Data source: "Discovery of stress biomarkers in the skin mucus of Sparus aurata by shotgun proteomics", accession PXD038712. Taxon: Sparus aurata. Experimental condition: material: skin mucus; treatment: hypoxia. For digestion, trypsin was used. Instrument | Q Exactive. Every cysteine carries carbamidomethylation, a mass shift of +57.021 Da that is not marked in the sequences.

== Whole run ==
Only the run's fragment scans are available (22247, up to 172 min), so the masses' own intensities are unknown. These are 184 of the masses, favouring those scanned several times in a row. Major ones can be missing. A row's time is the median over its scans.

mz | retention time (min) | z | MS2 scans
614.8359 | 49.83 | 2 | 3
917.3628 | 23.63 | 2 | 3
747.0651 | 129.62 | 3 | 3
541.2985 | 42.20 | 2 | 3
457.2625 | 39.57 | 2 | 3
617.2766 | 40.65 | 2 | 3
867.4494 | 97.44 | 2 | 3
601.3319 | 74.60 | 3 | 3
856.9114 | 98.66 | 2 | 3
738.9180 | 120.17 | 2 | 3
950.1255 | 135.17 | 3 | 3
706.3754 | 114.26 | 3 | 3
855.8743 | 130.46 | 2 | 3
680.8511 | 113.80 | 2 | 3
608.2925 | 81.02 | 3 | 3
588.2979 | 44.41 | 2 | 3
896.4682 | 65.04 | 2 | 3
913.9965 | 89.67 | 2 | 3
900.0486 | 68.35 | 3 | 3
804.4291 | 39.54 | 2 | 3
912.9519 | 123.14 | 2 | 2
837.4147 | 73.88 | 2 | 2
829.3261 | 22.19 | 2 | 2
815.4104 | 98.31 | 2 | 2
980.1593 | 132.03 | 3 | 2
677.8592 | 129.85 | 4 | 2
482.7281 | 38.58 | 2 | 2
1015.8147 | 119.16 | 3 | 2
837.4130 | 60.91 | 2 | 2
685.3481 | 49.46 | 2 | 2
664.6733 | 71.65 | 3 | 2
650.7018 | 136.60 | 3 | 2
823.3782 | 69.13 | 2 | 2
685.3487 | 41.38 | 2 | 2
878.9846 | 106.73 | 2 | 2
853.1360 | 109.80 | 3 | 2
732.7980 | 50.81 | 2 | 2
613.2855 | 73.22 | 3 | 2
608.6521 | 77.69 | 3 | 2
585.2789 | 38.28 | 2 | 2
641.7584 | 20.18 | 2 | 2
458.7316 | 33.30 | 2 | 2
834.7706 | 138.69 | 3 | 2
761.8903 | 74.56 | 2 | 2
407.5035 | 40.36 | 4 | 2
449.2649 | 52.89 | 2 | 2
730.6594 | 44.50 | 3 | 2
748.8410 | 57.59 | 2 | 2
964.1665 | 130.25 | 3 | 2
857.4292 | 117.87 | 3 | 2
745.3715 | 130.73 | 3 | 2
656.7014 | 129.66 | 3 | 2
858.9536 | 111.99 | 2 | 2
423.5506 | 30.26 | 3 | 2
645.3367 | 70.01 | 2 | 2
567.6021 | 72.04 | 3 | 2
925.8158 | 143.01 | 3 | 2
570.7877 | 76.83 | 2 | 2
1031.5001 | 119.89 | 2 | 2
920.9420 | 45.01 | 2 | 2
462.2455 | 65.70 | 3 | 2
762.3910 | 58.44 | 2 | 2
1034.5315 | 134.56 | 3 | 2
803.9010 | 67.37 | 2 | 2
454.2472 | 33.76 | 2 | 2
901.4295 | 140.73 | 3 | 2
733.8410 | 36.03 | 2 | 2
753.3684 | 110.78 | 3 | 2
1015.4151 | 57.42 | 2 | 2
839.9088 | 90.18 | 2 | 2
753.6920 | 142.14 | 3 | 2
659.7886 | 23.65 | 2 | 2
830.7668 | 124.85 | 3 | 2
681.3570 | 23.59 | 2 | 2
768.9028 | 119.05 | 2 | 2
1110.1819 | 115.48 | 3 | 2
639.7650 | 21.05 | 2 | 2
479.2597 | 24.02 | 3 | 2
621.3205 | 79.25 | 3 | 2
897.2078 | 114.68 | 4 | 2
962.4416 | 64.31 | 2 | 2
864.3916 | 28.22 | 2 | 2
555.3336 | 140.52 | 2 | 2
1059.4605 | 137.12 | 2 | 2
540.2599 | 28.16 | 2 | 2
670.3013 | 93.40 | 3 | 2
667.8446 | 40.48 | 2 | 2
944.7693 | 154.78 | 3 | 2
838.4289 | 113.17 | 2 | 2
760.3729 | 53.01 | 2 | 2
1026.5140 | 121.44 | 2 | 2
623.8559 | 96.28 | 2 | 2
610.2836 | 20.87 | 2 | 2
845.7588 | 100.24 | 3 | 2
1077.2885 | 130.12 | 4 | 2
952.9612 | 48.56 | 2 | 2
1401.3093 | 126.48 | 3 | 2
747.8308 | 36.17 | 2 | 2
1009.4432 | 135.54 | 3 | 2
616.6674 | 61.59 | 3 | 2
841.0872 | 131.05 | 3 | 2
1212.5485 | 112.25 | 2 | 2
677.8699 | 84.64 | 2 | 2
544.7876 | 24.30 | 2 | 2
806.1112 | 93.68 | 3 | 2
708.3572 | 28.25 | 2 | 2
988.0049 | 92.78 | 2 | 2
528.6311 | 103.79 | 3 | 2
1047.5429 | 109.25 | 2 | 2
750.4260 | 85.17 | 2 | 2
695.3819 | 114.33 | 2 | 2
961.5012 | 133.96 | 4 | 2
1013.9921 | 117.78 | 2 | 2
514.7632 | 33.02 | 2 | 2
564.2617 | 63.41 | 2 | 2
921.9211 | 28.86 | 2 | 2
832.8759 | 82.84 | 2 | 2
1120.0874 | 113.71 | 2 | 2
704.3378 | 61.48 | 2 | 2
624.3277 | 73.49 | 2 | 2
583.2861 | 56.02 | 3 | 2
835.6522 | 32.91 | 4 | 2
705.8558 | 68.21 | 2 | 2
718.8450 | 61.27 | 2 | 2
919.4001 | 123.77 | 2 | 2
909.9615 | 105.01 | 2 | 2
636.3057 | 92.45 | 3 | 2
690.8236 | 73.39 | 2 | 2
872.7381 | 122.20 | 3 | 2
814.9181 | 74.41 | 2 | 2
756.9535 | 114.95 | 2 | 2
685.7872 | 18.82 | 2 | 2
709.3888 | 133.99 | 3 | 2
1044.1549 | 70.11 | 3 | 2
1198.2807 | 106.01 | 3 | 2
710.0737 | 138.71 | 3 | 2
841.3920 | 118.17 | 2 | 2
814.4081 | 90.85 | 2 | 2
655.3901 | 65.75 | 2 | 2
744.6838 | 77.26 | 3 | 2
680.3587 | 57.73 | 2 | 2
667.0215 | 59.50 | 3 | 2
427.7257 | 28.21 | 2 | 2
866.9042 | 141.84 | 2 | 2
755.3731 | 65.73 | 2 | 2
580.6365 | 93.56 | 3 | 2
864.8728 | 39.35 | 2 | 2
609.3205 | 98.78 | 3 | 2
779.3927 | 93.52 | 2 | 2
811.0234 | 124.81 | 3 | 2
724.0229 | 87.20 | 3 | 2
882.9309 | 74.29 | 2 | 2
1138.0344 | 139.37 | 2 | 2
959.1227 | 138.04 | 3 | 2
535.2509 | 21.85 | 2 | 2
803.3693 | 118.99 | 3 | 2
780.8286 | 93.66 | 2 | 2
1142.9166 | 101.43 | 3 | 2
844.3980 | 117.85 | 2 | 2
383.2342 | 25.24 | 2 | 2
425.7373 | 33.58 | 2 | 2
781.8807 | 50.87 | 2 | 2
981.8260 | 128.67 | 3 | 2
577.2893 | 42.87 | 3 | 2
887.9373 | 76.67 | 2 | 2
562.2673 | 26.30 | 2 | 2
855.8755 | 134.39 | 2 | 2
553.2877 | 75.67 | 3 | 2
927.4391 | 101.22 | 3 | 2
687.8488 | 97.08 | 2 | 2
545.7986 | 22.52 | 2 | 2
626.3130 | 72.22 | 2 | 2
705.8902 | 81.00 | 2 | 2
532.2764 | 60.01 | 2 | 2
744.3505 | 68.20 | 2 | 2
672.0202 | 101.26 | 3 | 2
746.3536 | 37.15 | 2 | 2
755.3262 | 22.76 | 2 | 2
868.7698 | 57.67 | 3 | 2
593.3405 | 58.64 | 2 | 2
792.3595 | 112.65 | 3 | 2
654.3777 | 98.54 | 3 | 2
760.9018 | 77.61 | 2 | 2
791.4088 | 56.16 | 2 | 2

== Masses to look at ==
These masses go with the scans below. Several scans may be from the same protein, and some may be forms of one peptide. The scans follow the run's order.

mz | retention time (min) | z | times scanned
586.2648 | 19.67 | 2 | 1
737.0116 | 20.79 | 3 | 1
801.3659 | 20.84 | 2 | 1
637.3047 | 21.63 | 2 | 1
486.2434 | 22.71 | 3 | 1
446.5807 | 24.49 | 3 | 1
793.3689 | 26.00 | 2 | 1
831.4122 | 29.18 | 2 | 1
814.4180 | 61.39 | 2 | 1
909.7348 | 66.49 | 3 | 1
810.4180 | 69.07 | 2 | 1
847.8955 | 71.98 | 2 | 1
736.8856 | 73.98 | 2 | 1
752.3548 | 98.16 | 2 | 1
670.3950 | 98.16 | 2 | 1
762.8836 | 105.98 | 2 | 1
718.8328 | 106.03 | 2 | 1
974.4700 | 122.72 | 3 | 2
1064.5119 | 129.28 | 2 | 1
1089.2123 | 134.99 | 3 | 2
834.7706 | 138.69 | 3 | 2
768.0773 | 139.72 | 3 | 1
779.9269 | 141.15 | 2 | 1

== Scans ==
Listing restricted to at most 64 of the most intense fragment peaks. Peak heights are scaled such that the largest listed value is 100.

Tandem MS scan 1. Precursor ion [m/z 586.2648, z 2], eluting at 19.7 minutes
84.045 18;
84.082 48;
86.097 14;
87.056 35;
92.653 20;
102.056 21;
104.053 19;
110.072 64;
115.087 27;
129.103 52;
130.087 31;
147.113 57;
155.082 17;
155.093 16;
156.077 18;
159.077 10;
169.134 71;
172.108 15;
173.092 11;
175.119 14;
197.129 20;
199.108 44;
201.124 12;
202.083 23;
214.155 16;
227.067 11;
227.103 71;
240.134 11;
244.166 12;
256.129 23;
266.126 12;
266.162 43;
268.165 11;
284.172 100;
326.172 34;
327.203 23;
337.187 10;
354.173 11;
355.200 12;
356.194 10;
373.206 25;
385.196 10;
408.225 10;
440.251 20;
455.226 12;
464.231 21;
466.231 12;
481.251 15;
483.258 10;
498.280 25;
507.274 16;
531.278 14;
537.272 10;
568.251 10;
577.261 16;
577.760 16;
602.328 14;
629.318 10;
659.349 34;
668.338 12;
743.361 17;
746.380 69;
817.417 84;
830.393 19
Peptide: EDSATHGTPEK
Probability correct: 99%
Close rivals: none found
Source protein: Death associated protein 1b (DAPL1, A0A671YTY3)
Peak labels: y1 (147.113) | y3 (373.206) | y5 (531.278) | y6 (668.338) | y7++ (385.196) | y9++ (464.231) | y1-H2O (129.103) | y1-NH3 (130.087) | y3-H2O (355.200) | y9-H2O++ (455.226) | b2-H2O (227.067) | a1 (102.056) | p-H2O++ (577.261) | internal GTP (256.129) | immonium E-H2O (84.045) | immonium K-NH3 (84.082) | immonium H (110.072) | p-H2O++ M+1 (577.760)

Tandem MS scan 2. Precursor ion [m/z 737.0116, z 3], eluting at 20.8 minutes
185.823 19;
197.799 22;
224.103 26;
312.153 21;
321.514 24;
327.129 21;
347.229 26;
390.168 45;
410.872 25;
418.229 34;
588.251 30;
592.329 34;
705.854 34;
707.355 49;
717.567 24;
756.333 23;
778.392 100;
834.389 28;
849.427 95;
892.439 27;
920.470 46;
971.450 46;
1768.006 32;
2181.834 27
Peptide: KGEEDEKTEENAAADSASTVK
Probability correct: 90%
Close rivals: none found
Source protein: Scaffold attachment factor B (safb, A0A671VNI5)
Peak labels: y3 (347.229) | y6 (592.329) | y7 (707.355) | y8 (778.392) | y9 (849.427) | y10 (920.470) | b10++ (588.251)

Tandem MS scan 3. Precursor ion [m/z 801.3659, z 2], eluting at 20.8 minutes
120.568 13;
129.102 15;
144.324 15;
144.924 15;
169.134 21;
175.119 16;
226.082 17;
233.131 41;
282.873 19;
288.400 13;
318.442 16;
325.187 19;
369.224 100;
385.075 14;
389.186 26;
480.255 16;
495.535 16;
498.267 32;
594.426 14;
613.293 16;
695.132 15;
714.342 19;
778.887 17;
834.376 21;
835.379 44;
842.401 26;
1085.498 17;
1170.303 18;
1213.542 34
Peptide: M[Oxidation]LQENQQTDEPPR
Probability correct: 99%
Close rivals: none found
Source protein: PDZ and LIM domain 1 (elfin) (PDLIM1, A0A671XU00)
Peak labels: y1 (175.119) | y3 (369.224) | y4 (498.267) | y5 (613.293) | y6 (714.342) | y7 (842.401) | y10 (1213.542) | b3 (389.186) | y4-H2O (480.255) | b3-CH4SO (325.187) | a2 (233.131)

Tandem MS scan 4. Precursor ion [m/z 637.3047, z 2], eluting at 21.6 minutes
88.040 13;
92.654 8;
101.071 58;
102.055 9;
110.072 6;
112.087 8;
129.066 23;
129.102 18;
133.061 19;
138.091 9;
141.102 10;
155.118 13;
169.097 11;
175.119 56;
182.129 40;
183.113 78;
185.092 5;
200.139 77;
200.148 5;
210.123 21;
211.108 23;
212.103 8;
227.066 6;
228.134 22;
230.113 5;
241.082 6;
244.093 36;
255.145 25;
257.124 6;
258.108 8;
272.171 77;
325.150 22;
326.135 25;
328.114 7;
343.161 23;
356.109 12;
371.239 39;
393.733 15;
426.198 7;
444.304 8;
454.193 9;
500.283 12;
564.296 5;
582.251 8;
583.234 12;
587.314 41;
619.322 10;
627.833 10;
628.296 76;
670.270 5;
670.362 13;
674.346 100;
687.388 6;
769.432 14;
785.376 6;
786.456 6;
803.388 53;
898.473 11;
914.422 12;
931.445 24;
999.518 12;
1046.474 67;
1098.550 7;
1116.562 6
Peptide: QVDQESSEVPR
Probability correct: 99%
Close rivals: none found
Source protein: NACHT domain-containing protein (A0A671WF72)
Peak labels: y1 (175.119) | y2 (272.171) | y3 (371.239) | y4 (500.283) | y5 (587.314) | y6 (674.346) | y7 (803.388) | y8 (931.445) | y9 (1046.474) | b2 (228.134) | b3 (343.161) | y2-NH3 (255.145) | y7-H2O (785.376) | y8-NH3 (914.422) | b2-H2O (210.123) | b2-NH3 (211.108) | b3-H2O (325.150) | b3-NH3 (326.135) | b4-NH3 (454.193) | b5-H2O (582.251) | b5-NH3 (583.234) | b6-NH3 (670.270) | a1 (101.071) | a2 (200.139) | p-H2O++ (628.296) | internal QE-CO (230.113) | internal DQ (244.093) | internal QE (258.108) | immonium D (88.040) | immonium E (102.055) | immonium R-NH3 (112.087)

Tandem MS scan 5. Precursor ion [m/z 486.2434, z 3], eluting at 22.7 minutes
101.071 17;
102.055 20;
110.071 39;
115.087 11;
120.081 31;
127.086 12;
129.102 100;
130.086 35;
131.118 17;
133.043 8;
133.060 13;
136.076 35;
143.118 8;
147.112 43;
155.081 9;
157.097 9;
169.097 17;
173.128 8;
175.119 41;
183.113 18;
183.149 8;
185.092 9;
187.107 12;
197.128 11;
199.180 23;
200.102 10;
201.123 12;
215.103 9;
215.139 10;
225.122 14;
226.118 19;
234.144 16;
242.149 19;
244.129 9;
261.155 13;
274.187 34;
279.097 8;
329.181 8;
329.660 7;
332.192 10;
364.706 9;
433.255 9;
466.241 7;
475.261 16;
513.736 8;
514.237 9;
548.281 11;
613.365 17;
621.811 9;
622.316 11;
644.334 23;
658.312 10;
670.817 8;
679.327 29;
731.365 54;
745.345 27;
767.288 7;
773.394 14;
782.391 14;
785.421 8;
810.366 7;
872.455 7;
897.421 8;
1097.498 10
Peptide: VDYLRPHDEANK
Probability correct: 99%
Close rivals: none found
Source protein: Proteasome subunit beta (PSMB7, A0A671XMX3)
Peak labels: y1 (147.112) | y2 (261.155) | y3 (332.192) | y7 (810.366) | y10++ (621.811) | y11++ (679.327) | b2 (215.103) | y1-H2O (129.102) | y1-NH3 (130.086) | y2-NH3 (244.129) | y11-NH3++ (670.817) | a2 (187.107) | internal YLR (433.255) | internal DYLR (548.281) | immonium E (102.055) | immonium H (110.071) | immonium Y (136.076) | y10++ M+1 (622.316)

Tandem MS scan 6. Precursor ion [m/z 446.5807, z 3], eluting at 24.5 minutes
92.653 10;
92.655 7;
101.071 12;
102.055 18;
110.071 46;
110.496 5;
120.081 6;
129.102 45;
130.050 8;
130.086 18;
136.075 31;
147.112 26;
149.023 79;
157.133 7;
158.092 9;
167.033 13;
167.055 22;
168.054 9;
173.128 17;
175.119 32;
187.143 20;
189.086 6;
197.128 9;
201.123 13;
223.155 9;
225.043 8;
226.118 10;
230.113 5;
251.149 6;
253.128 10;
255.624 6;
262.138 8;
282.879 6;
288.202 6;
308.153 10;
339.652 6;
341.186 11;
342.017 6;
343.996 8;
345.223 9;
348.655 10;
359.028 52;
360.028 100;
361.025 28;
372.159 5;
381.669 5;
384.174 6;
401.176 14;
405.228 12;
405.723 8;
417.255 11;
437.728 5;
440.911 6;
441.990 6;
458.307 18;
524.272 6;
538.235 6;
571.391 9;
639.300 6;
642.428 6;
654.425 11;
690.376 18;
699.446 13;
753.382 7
Peptide: RDEHTGAIIVAR
Probability correct: 99%
Close rivals: none found
Source protein: MAGUK p55 scaffold protein 7a (MPP7, A0A671YN75)
Peak labels: y1 (175.119) | y3 (345.223) | y4 (458.307) | y5 (571.391) | y6 (642.428) | y7 (699.446) | b3 (401.176) | b4 (538.235) | b6++ (348.655) | b7++ (384.174) | y1-NH3 (158.092) | b6-H2O++ (339.652) | immonium E (102.055) | immonium H (110.071)

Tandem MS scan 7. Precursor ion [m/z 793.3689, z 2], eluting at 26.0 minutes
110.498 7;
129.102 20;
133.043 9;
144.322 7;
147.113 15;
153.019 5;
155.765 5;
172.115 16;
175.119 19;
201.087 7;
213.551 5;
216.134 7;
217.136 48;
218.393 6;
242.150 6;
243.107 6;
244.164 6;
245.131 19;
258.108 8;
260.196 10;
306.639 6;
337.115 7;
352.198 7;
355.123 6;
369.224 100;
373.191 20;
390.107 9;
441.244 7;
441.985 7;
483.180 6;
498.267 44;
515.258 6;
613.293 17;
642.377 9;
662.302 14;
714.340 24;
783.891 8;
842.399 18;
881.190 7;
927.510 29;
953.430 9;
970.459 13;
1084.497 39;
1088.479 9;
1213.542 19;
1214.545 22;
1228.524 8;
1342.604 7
Relative to scan 3, the neutral mass is about 15.99 Da lighter. Shared peaks include scan 3's y1, y3, y4, y5, y6, y7 and y10. Shifted by that mass: that scan's b3 to 373.191.
Peptide: MLQENQQTDEPPR
Probability correct: 99%
Close rivals: none found
Source protein: PDZ and LIM domain 1 (elfin) (PDLIM1, A0A671XU00)
Peak labels: y1 (175.119) | y3 (369.224) | y4 (498.267) | y5 (613.293) | y6 (714.340) | y7 (842.399) | y8 (970.459) | y9 (1084.497) | y10 (1213.542) | b2 (245.131) | b3 (373.191) | y3-NH3 (352.198) | y8-NH3 (953.430) | y11-H2O++ (662.302) | a2 (217.136) | internal LQ (242.150) | internal NQ (243.107) | internal QE (258.108) | y10 M+1 (1214.545)

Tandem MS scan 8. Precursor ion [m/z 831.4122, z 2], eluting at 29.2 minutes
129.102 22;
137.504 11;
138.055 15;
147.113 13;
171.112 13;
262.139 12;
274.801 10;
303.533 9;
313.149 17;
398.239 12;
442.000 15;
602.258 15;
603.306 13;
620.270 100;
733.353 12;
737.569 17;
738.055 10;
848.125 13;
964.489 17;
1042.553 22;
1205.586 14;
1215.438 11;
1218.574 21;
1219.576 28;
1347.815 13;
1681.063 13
Peptide: IGSSVGNADKLPTCDK
Probability correct: 90%
Close rivals: none found
Source protein: PDZ and LIM domain 1 (elfin) (PDLIM1, A0A671XU00)
Peak labels: y1 (147.113) | y2 (262.139) | y5 (620.270) | y6 (733.353) | y11 (1218.574) | b2 (171.112) | b11 (1042.553) | y1-H2O (129.102) | y5-H2O (602.258) | y11 M+1 (1219.576)

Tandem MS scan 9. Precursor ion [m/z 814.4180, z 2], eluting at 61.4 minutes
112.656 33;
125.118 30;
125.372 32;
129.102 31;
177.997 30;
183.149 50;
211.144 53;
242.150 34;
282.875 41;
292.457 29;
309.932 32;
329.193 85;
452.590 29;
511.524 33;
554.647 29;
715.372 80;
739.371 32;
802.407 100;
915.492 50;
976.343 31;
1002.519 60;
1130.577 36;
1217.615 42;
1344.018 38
Peptide: AEPLSQSLSPVEGASR
Probability correct: 90%
Close rivals: none found
Source protein: Septin 9a (SEPTIN9, A0A671XAH9)
Peak labels: y7 (715.372) | y8 (802.407) | y9 (915.492) | y10 (1002.519) | y11 (1130.577) | y12 (1217.615)

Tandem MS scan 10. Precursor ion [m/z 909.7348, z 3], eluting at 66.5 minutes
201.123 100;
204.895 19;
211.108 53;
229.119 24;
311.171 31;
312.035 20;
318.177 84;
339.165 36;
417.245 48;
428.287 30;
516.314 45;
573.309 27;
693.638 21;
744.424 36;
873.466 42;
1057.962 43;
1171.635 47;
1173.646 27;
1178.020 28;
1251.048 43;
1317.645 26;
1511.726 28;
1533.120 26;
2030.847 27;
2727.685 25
Peptide: EVGAEQDDQEDGHDETVEEVVVGGGK
Probability correct: 90%
Close rivals: none found
Source protein: Transcriptional repressor CTCF (CTCF, A0A671YNQ7)
Peak labels: y4 (318.177) | y5 (417.245) | y6 (516.314) | y8 (744.424) | y9 (873.466) | y13 (1317.645) | y15 (1511.726) | b2 (229.119) | b2-H2O (211.108) | b4-H2O (339.165) | a2 (201.123)

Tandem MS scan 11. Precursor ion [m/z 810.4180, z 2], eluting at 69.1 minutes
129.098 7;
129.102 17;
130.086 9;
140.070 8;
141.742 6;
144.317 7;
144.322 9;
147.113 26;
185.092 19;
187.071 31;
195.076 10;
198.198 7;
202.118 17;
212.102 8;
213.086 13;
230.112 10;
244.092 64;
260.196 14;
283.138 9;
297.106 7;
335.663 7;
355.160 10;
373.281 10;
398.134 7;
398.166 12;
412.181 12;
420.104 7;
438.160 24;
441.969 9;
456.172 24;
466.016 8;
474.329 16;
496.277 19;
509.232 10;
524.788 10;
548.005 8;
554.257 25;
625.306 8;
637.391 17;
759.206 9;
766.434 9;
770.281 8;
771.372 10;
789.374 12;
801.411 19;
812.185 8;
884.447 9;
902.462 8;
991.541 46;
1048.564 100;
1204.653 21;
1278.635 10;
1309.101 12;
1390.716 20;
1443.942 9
Peptide: QTGEGVGPQEYTLIK
Probability correct: 99%
Close rivals: none found
Source protein: Leucine--tRNA ligase, cytoplasmic (LARS1, A0A671UWT6)
Peak labels: y1 (147.113) | y2 (260.196) | y3 (373.281) | y4 (474.329) | y5 (637.391) | y6 (766.434) | y8 (991.541) | y8++ (496.277) | y9 (1048.564) | y9++ (524.788) | y11 (1204.653) | y13 (1390.716) | b2 (230.112) | y1-H2O (129.102) | y1-NH3 (130.086) | b2-H2O (212.102) | b2-NH3 (213.086) | b4-H2O (398.166) | b5-NH3 (456.172) | b6-H2O (554.257) | a2 (202.118) | p-H2O++ (801.411) | internal GE (187.071) | internal GEG (244.092) | internal GPQ (283.138) | internal PQE (355.160) | internal GPQE (412.181)

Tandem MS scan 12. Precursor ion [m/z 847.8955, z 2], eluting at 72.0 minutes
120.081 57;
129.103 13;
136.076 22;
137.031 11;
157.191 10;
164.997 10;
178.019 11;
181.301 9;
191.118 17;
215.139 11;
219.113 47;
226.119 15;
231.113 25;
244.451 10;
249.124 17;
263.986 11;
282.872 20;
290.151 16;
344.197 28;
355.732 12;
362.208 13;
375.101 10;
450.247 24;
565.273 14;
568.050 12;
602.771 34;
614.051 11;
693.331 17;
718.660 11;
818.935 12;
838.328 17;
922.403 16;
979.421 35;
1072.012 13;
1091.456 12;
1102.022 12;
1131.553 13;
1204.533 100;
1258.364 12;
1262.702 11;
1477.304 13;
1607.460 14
Peptide: FTIEPQGGGDQDGFAR
Probability correct: 99%
Close rivals: none found
Source protein: Polypeptide N-acetylgalactosaminyltransferase (GALNT7, A0A671V8W3)
Peak labels: y4 (450.247) | y5 (565.273) | y6 (693.331) | y9 (922.403) | y10 (979.421) | y12 (1204.533) | y12++ (602.771) | b2 (249.124) | b3 (362.208) | b2-H2O (231.113) | b3-H2O (344.197) | internal FA-CO (191.118) | internal TI (215.139) | internal FA (219.113) | internal PQ (226.119) | immonium F (120.081)

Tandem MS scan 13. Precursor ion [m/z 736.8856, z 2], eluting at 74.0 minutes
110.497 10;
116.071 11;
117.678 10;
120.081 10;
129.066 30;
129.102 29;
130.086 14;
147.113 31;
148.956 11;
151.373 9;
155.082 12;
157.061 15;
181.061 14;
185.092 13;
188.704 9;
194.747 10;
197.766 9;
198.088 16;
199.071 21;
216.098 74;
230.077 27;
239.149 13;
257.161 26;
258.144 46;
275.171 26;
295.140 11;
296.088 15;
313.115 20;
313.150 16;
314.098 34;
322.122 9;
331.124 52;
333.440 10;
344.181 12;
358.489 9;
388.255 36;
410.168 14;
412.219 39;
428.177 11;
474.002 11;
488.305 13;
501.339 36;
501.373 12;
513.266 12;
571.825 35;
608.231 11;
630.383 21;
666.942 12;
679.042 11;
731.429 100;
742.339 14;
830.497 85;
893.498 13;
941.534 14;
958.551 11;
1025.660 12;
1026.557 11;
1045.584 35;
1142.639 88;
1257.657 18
Peptide: TNDPSQVTELLQK
Probability correct: 99%
Close rivals: none found
Source protein: GTPase IMAP family member 7-like (LOC115591705, A0A671V9X4)
Peak labels: y1 (147.113) | y2 (275.171) | y3 (388.255) | y4 (501.339) | y5 (630.383) | y6 (731.429) | y7 (830.497) | y8 (958.551) | y9 (1045.584) | y10 (1142.639) | y10++ (571.825) | y11 (1257.657) | b2 (216.098) | b3 (331.124) | b4 (428.177) | b7 (742.339) | y1-H2O (129.102) | y1-NH3 (130.086) | y2-H2O (257.161) | y2-NH3 (258.144) | y8-NH3 (941.534) | b2-H2O (198.088) | b2-NH3 (199.071) | b3-H2O (313.115) | b3-NH3 (314.098) | b4-H2O (410.168) | internal PS (185.092) | internal ND (230.077) | internal PSQ-H2O (295.140) | internal PSQ (313.150) | internal TEL (344.181) | internal PSQV (412.219) | internal PSQVT (513.266)

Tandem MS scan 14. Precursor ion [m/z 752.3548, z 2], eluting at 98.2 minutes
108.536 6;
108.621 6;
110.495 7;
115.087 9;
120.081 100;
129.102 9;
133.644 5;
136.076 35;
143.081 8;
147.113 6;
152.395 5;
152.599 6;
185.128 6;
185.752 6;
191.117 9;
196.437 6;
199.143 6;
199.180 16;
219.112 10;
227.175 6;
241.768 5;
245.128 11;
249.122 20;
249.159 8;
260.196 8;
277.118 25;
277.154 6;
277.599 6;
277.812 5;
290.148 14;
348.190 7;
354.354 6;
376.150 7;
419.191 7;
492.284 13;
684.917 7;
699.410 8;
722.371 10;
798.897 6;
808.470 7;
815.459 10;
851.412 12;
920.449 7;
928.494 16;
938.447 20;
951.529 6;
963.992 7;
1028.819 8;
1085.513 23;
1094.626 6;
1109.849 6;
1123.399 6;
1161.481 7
Peptide: AAFEFSETETMLK
Probability correct: 99%
Close rivals: none found
Source protein: Leukotriene A(4) hydrolase (LTA4H, A0A671UFN3)
Peak labels: y1 (147.113) | y2 (260.196) | y4 (492.284) | y6 (722.371) | y7 (851.412) | y8 (938.447) | y9 (1085.513) | b2 (143.081) | b3 (290.148) | b4 (419.191) | y1-H2O (129.102) | a2 (115.087) | internal AF-CO (191.117) | internal AF (219.112) | internal FE-CO (249.122) | internal FE (277.118) | immonium F (120.081)

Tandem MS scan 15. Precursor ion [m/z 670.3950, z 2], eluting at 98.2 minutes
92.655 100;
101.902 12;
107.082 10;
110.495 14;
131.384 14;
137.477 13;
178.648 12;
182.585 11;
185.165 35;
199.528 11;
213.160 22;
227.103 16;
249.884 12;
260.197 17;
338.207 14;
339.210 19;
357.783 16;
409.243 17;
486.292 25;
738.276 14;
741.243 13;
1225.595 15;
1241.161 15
Peptide: VIASELGALPELK
Probability correct: 90%
Close rivals: none found
Source protein: Leucine--tRNA ligase, cytoplasmic (LARS1, A0A671UWT6)
Peak labels: y2 (260.197) | y4 (486.292) | b2 (213.160) | a2 (185.165)

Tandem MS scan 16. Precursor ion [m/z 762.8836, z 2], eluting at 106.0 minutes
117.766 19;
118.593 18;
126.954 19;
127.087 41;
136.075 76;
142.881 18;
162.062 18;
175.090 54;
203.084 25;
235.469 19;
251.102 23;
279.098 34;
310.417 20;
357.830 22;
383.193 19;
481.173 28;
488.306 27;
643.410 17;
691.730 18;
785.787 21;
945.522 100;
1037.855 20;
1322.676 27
Peptide: AMYDVSLQEDILK
Probability correct: 90%
Close rivals: none found
Source protein: Annexin (LOC115592787, A0A671XRZ8)
Peak labels: y4 (488.306) | y8 (945.522) | y11 (1322.676) | b2 (203.084) | b4 (481.173) | a2 (175.090) | internal YD-CO (251.102) | internal YD (279.098) | immonium Y (136.075)

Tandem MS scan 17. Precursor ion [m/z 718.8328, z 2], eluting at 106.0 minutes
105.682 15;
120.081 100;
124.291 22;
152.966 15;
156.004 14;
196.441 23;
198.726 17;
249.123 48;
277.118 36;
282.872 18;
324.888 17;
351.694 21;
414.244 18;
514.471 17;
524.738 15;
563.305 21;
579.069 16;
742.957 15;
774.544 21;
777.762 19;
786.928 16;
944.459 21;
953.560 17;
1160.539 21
Peptide: FESEFSFDSLTK
Probability correct: 90%
Close rivals: none found
Source protein: AIG1-type G domain-containing protein (A0A671X392)
Peak labels: y5 (563.305) | y8 (944.459) | y10 (1160.539) | b2 (277.118) | a2 (249.123) | immonium F (120.081)

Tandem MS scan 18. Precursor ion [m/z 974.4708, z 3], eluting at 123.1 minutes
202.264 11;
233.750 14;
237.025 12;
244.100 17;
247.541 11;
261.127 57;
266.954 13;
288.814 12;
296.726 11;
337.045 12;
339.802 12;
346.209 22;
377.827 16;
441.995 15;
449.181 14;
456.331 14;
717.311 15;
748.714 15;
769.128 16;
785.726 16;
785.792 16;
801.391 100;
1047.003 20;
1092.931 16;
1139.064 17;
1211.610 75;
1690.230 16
Peptide: LM[Oxidation]VDGNAIAVYQCMKPAEIPWGDAGAK
Probability correct: 60%
Close rivals: none found
Source protein: Glyceraldehyde-3-phosphate dehydrogenase (GAPDHS, A0A671WFH9), if the peptide is right
Peak labels: y4 (346.209) | y8 (801.391) | y12 (1211.610) | b2 (261.127)

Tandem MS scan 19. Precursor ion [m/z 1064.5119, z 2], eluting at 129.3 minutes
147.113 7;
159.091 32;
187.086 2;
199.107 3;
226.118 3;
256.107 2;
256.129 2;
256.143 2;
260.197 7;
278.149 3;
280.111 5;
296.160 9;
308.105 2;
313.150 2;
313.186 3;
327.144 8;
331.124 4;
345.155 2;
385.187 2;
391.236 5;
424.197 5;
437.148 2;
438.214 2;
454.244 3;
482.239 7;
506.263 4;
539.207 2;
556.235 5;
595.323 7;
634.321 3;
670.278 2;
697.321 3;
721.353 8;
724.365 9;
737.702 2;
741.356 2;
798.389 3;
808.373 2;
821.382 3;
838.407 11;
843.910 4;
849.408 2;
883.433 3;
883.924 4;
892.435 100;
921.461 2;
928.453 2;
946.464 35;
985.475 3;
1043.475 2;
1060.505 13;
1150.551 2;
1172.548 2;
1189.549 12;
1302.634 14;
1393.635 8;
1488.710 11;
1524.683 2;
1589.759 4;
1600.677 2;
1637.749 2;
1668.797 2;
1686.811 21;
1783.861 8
Peptide: unassigned

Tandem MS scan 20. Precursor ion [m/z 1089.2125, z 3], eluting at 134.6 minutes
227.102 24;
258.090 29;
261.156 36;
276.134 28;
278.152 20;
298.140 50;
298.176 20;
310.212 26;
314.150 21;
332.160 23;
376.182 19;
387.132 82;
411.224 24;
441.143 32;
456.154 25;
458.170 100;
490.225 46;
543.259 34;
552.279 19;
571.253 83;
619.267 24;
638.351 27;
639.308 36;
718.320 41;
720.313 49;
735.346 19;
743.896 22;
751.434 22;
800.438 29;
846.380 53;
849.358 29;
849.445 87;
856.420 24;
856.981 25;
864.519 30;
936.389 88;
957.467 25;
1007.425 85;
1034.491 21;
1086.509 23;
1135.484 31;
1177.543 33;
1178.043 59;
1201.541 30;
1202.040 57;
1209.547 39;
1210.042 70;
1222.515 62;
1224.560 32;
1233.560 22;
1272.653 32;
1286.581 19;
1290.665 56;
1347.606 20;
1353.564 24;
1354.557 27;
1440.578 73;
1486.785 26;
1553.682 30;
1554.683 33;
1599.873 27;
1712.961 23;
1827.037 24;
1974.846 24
Peptide: ETAHLSPIPLSGSPVLLISMSQASETENDNK
Probability correct: 99%
Close rivals: none found
Source protein: protein-arginine deiminase (PADI1, A0A671YIK1)
Peak labels: y2 (261.156) | y3 (376.182) | y4 (490.225) | y5 (619.267) | y6 (720.313) | y7 (849.358) | y8 (936.389) | y9 (1007.425) | y10 (1135.484) | y11 (1222.515) | y12 (1353.564) | y13 (1440.578) | y14 (1553.682) | b5 (552.279) | b6 (639.308) | b8 (849.445) | b13 (1290.665) | b15 (1486.785) | b15++ (743.896) | b16 (1599.873) | b16++ (800.438) | b17 (1712.961) | b17++ (856.981) | b13-H2O (1272.653) | internal LSP (298.176) | internal PVL (310.212) | internal ISM (332.160) | y12 M+1 (1354.557) | y14 M+1 (1554.683)

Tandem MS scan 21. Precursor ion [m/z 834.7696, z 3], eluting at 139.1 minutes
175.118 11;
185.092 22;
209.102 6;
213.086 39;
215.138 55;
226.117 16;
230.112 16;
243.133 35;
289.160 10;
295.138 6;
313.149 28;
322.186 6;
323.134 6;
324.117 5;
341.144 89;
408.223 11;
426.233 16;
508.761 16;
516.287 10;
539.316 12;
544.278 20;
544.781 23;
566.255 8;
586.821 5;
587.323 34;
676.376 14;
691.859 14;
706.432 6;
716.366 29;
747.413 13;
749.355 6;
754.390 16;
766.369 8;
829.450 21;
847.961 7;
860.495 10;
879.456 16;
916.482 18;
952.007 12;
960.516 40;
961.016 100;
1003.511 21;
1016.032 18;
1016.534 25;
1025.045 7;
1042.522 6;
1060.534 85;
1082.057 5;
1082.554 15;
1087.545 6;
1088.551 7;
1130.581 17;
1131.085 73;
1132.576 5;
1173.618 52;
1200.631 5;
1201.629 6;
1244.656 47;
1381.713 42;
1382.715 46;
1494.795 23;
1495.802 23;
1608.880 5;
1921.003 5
Peptide: LEPDQPQSIIHALGSSLEANLNR
Probability correct: 99%
Close rivals: none found
Source protein: protein-arginine deiminase (PADI1, A0A671YIK1)
Peak labels: y1 (175.118) | y2 (289.160) | y4 (516.287) | y5 (587.323) | y6 (716.366) | y7 (829.450) | y8 (916.482) | y9 (1003.511) | y10 (1060.534) | y11 (1173.618) | y12 (1244.656) | y13 (1381.713) | y14 (1494.795) | y16++ (847.961) | y18++ (960.516) | y20++ (1082.057) | y21++ (1130.581) | b2 (243.133) | y10-H2O (1042.522) | y18-NH3++ (952.007) | y19-NH3++ (1016.032) | a2 (215.138) | internal PD-CO (185.092) | internal HA (209.102) | internal PD (213.086) | internal QP (226.117) | internal PQS-H2O (295.138) | internal PQS (313.149) | internal IHA (322.186) | internal PDQ (341.144) | internal PQSI (426.233) | internal PQSII (539.316) | internal PDQPQ (566.255) | internal PQSIIH (676.376) | y19-NH3++ M+1 (1016.534) | y13 M+1 (1382.715) | y14 M+1 (1495.802)

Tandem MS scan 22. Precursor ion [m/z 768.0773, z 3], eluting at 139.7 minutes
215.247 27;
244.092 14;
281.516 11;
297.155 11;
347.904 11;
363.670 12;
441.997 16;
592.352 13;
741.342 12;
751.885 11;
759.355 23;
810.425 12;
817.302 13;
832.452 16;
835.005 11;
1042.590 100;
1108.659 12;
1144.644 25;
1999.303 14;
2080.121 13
Peptide: QDLSSLDVSTLTPLSQEIISR
Probability correct: 60%
Close rivals: none found
Source protein: protein-synthesizing GTPase (EIF2S3B, A0A671XBB7), if the peptide is right
Peak labels: y7 (832.452) | y9 (1042.590) | b2 (244.092) | b7 (759.355) | b7-H2O (741.342)

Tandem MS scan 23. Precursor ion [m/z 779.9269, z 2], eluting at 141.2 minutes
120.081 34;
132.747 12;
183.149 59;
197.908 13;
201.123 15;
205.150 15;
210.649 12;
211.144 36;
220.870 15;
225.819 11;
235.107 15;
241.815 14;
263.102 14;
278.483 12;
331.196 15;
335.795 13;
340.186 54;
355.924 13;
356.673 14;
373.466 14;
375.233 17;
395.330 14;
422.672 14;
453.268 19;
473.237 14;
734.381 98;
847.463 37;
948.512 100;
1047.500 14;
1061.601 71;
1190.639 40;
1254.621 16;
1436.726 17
Peptide: GTPLEITLPFDLSR
Probability correct: 90%
Close rivals: none found
Source protein: Leukotriene A(4) hydrolase (LTA4H, A0A671UFN3)
Peak labels: y3 (375.233) | y6 (734.381) | y7 (847.463) | y8 (948.512) | y9 (1061.601) | y10 (1190.639) | y4-NH3 (473.237) | internal PL-CO (183.149) | internal LS (201.123) | internal PL (211.144) | internal FD-CO (235.107) | internal FD (263.102) | internal PLE (340.186) | internal PLEI (453.268) | immonium F (120.081)

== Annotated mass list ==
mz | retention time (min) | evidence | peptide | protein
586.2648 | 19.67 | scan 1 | EDSATHGTPEK | DAPL1
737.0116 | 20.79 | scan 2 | KGEEDEKTEENAAADSASTVK | safb
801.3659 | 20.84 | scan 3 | M[Oxidation]LQENQQTDEPPR | PDLIM1
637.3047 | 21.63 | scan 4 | QVDQESSEVPR | NACHT domain-containing protein (A0A671WF72)
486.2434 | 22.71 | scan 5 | VDYLRPHDEANK | PSMB7
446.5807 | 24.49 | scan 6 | RDEHTGAIIVAR | MPP7
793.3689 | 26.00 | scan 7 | MLQENQQTDEPPR | PDLIM1
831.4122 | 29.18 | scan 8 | IGSSVGNADKLPTCDK | PDLIM1
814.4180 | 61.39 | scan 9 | AEPLSQSLSPVEGASR | SEPTIN9
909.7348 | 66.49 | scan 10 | EVGAEQDDQEDGHDETVEEVVVGGGK | CTCF
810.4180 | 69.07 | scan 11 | QTGEGVGPQEYTLIK | LARS1
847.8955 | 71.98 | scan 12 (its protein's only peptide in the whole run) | FTIEPQGGGDQDGFAR | GALNT7 (rests on one peptide)
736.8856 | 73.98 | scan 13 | TNDPSQVTELLQK | GTPase IMAP family member 7-like (A0A671V9X4)
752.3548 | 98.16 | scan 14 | AAFEFSETETMLK | LTA4H
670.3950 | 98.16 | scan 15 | VIASELGALPELK | LARS1
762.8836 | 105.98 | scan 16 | AMYDVSLQEDILK | Annexin (A0A671XRZ8)
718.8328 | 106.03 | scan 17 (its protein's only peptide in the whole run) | FESEFSFDSLTK | AIG1-type G domain-containing protein (A0A671X392) (rests on one peptide)
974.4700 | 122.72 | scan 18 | LM[Oxidation]VDGNAIAVYQCMKPAEIPWGDAGAK (uncertain) | GAPDHS, if the peptide is right
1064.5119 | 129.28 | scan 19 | unlabelled | -
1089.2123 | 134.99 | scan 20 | ETAHLSPIPLSGSPVLLISMSQASETENDNK | PADI1
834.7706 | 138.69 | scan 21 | LEPDQPQSIIHALGSSLEANLNR | PADI1
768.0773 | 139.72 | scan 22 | QDLSSLDVSTLTPLSQEIISR (uncertain) | EIF2S3B, if the peptide is right
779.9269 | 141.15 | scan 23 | GTPLEITLPFDLSR | LTA4H

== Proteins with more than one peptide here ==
- Scans 3, 7 and 8: 2 peptides of PDZ and LIM domain 1 (elfin) (PDLIM1, A0A671XU00). These scans cover residues 195-207 and 240-255 of its 322 residues.
- Scans 11 and 15: 2 peptides of Leucine--tRNA ligase, cytoplasmic (LARS1, A0A671UWT6). These scans cover residues 257-271 and 981-993 of its 1186 residues.
- Scans 14 and 23: 2 peptides of Leukotriene A(4) hydrolase (LTA4H, A0A671UFN3). These scans cover residues 81-94 and 228-240 of its 615 residues.
- Scans 20 and 21: 2 peptides of protein-arginine deiminase (PADI1, A0A671YIK1). These scans cover residues 30-52 and 79-109 of its 696 residues.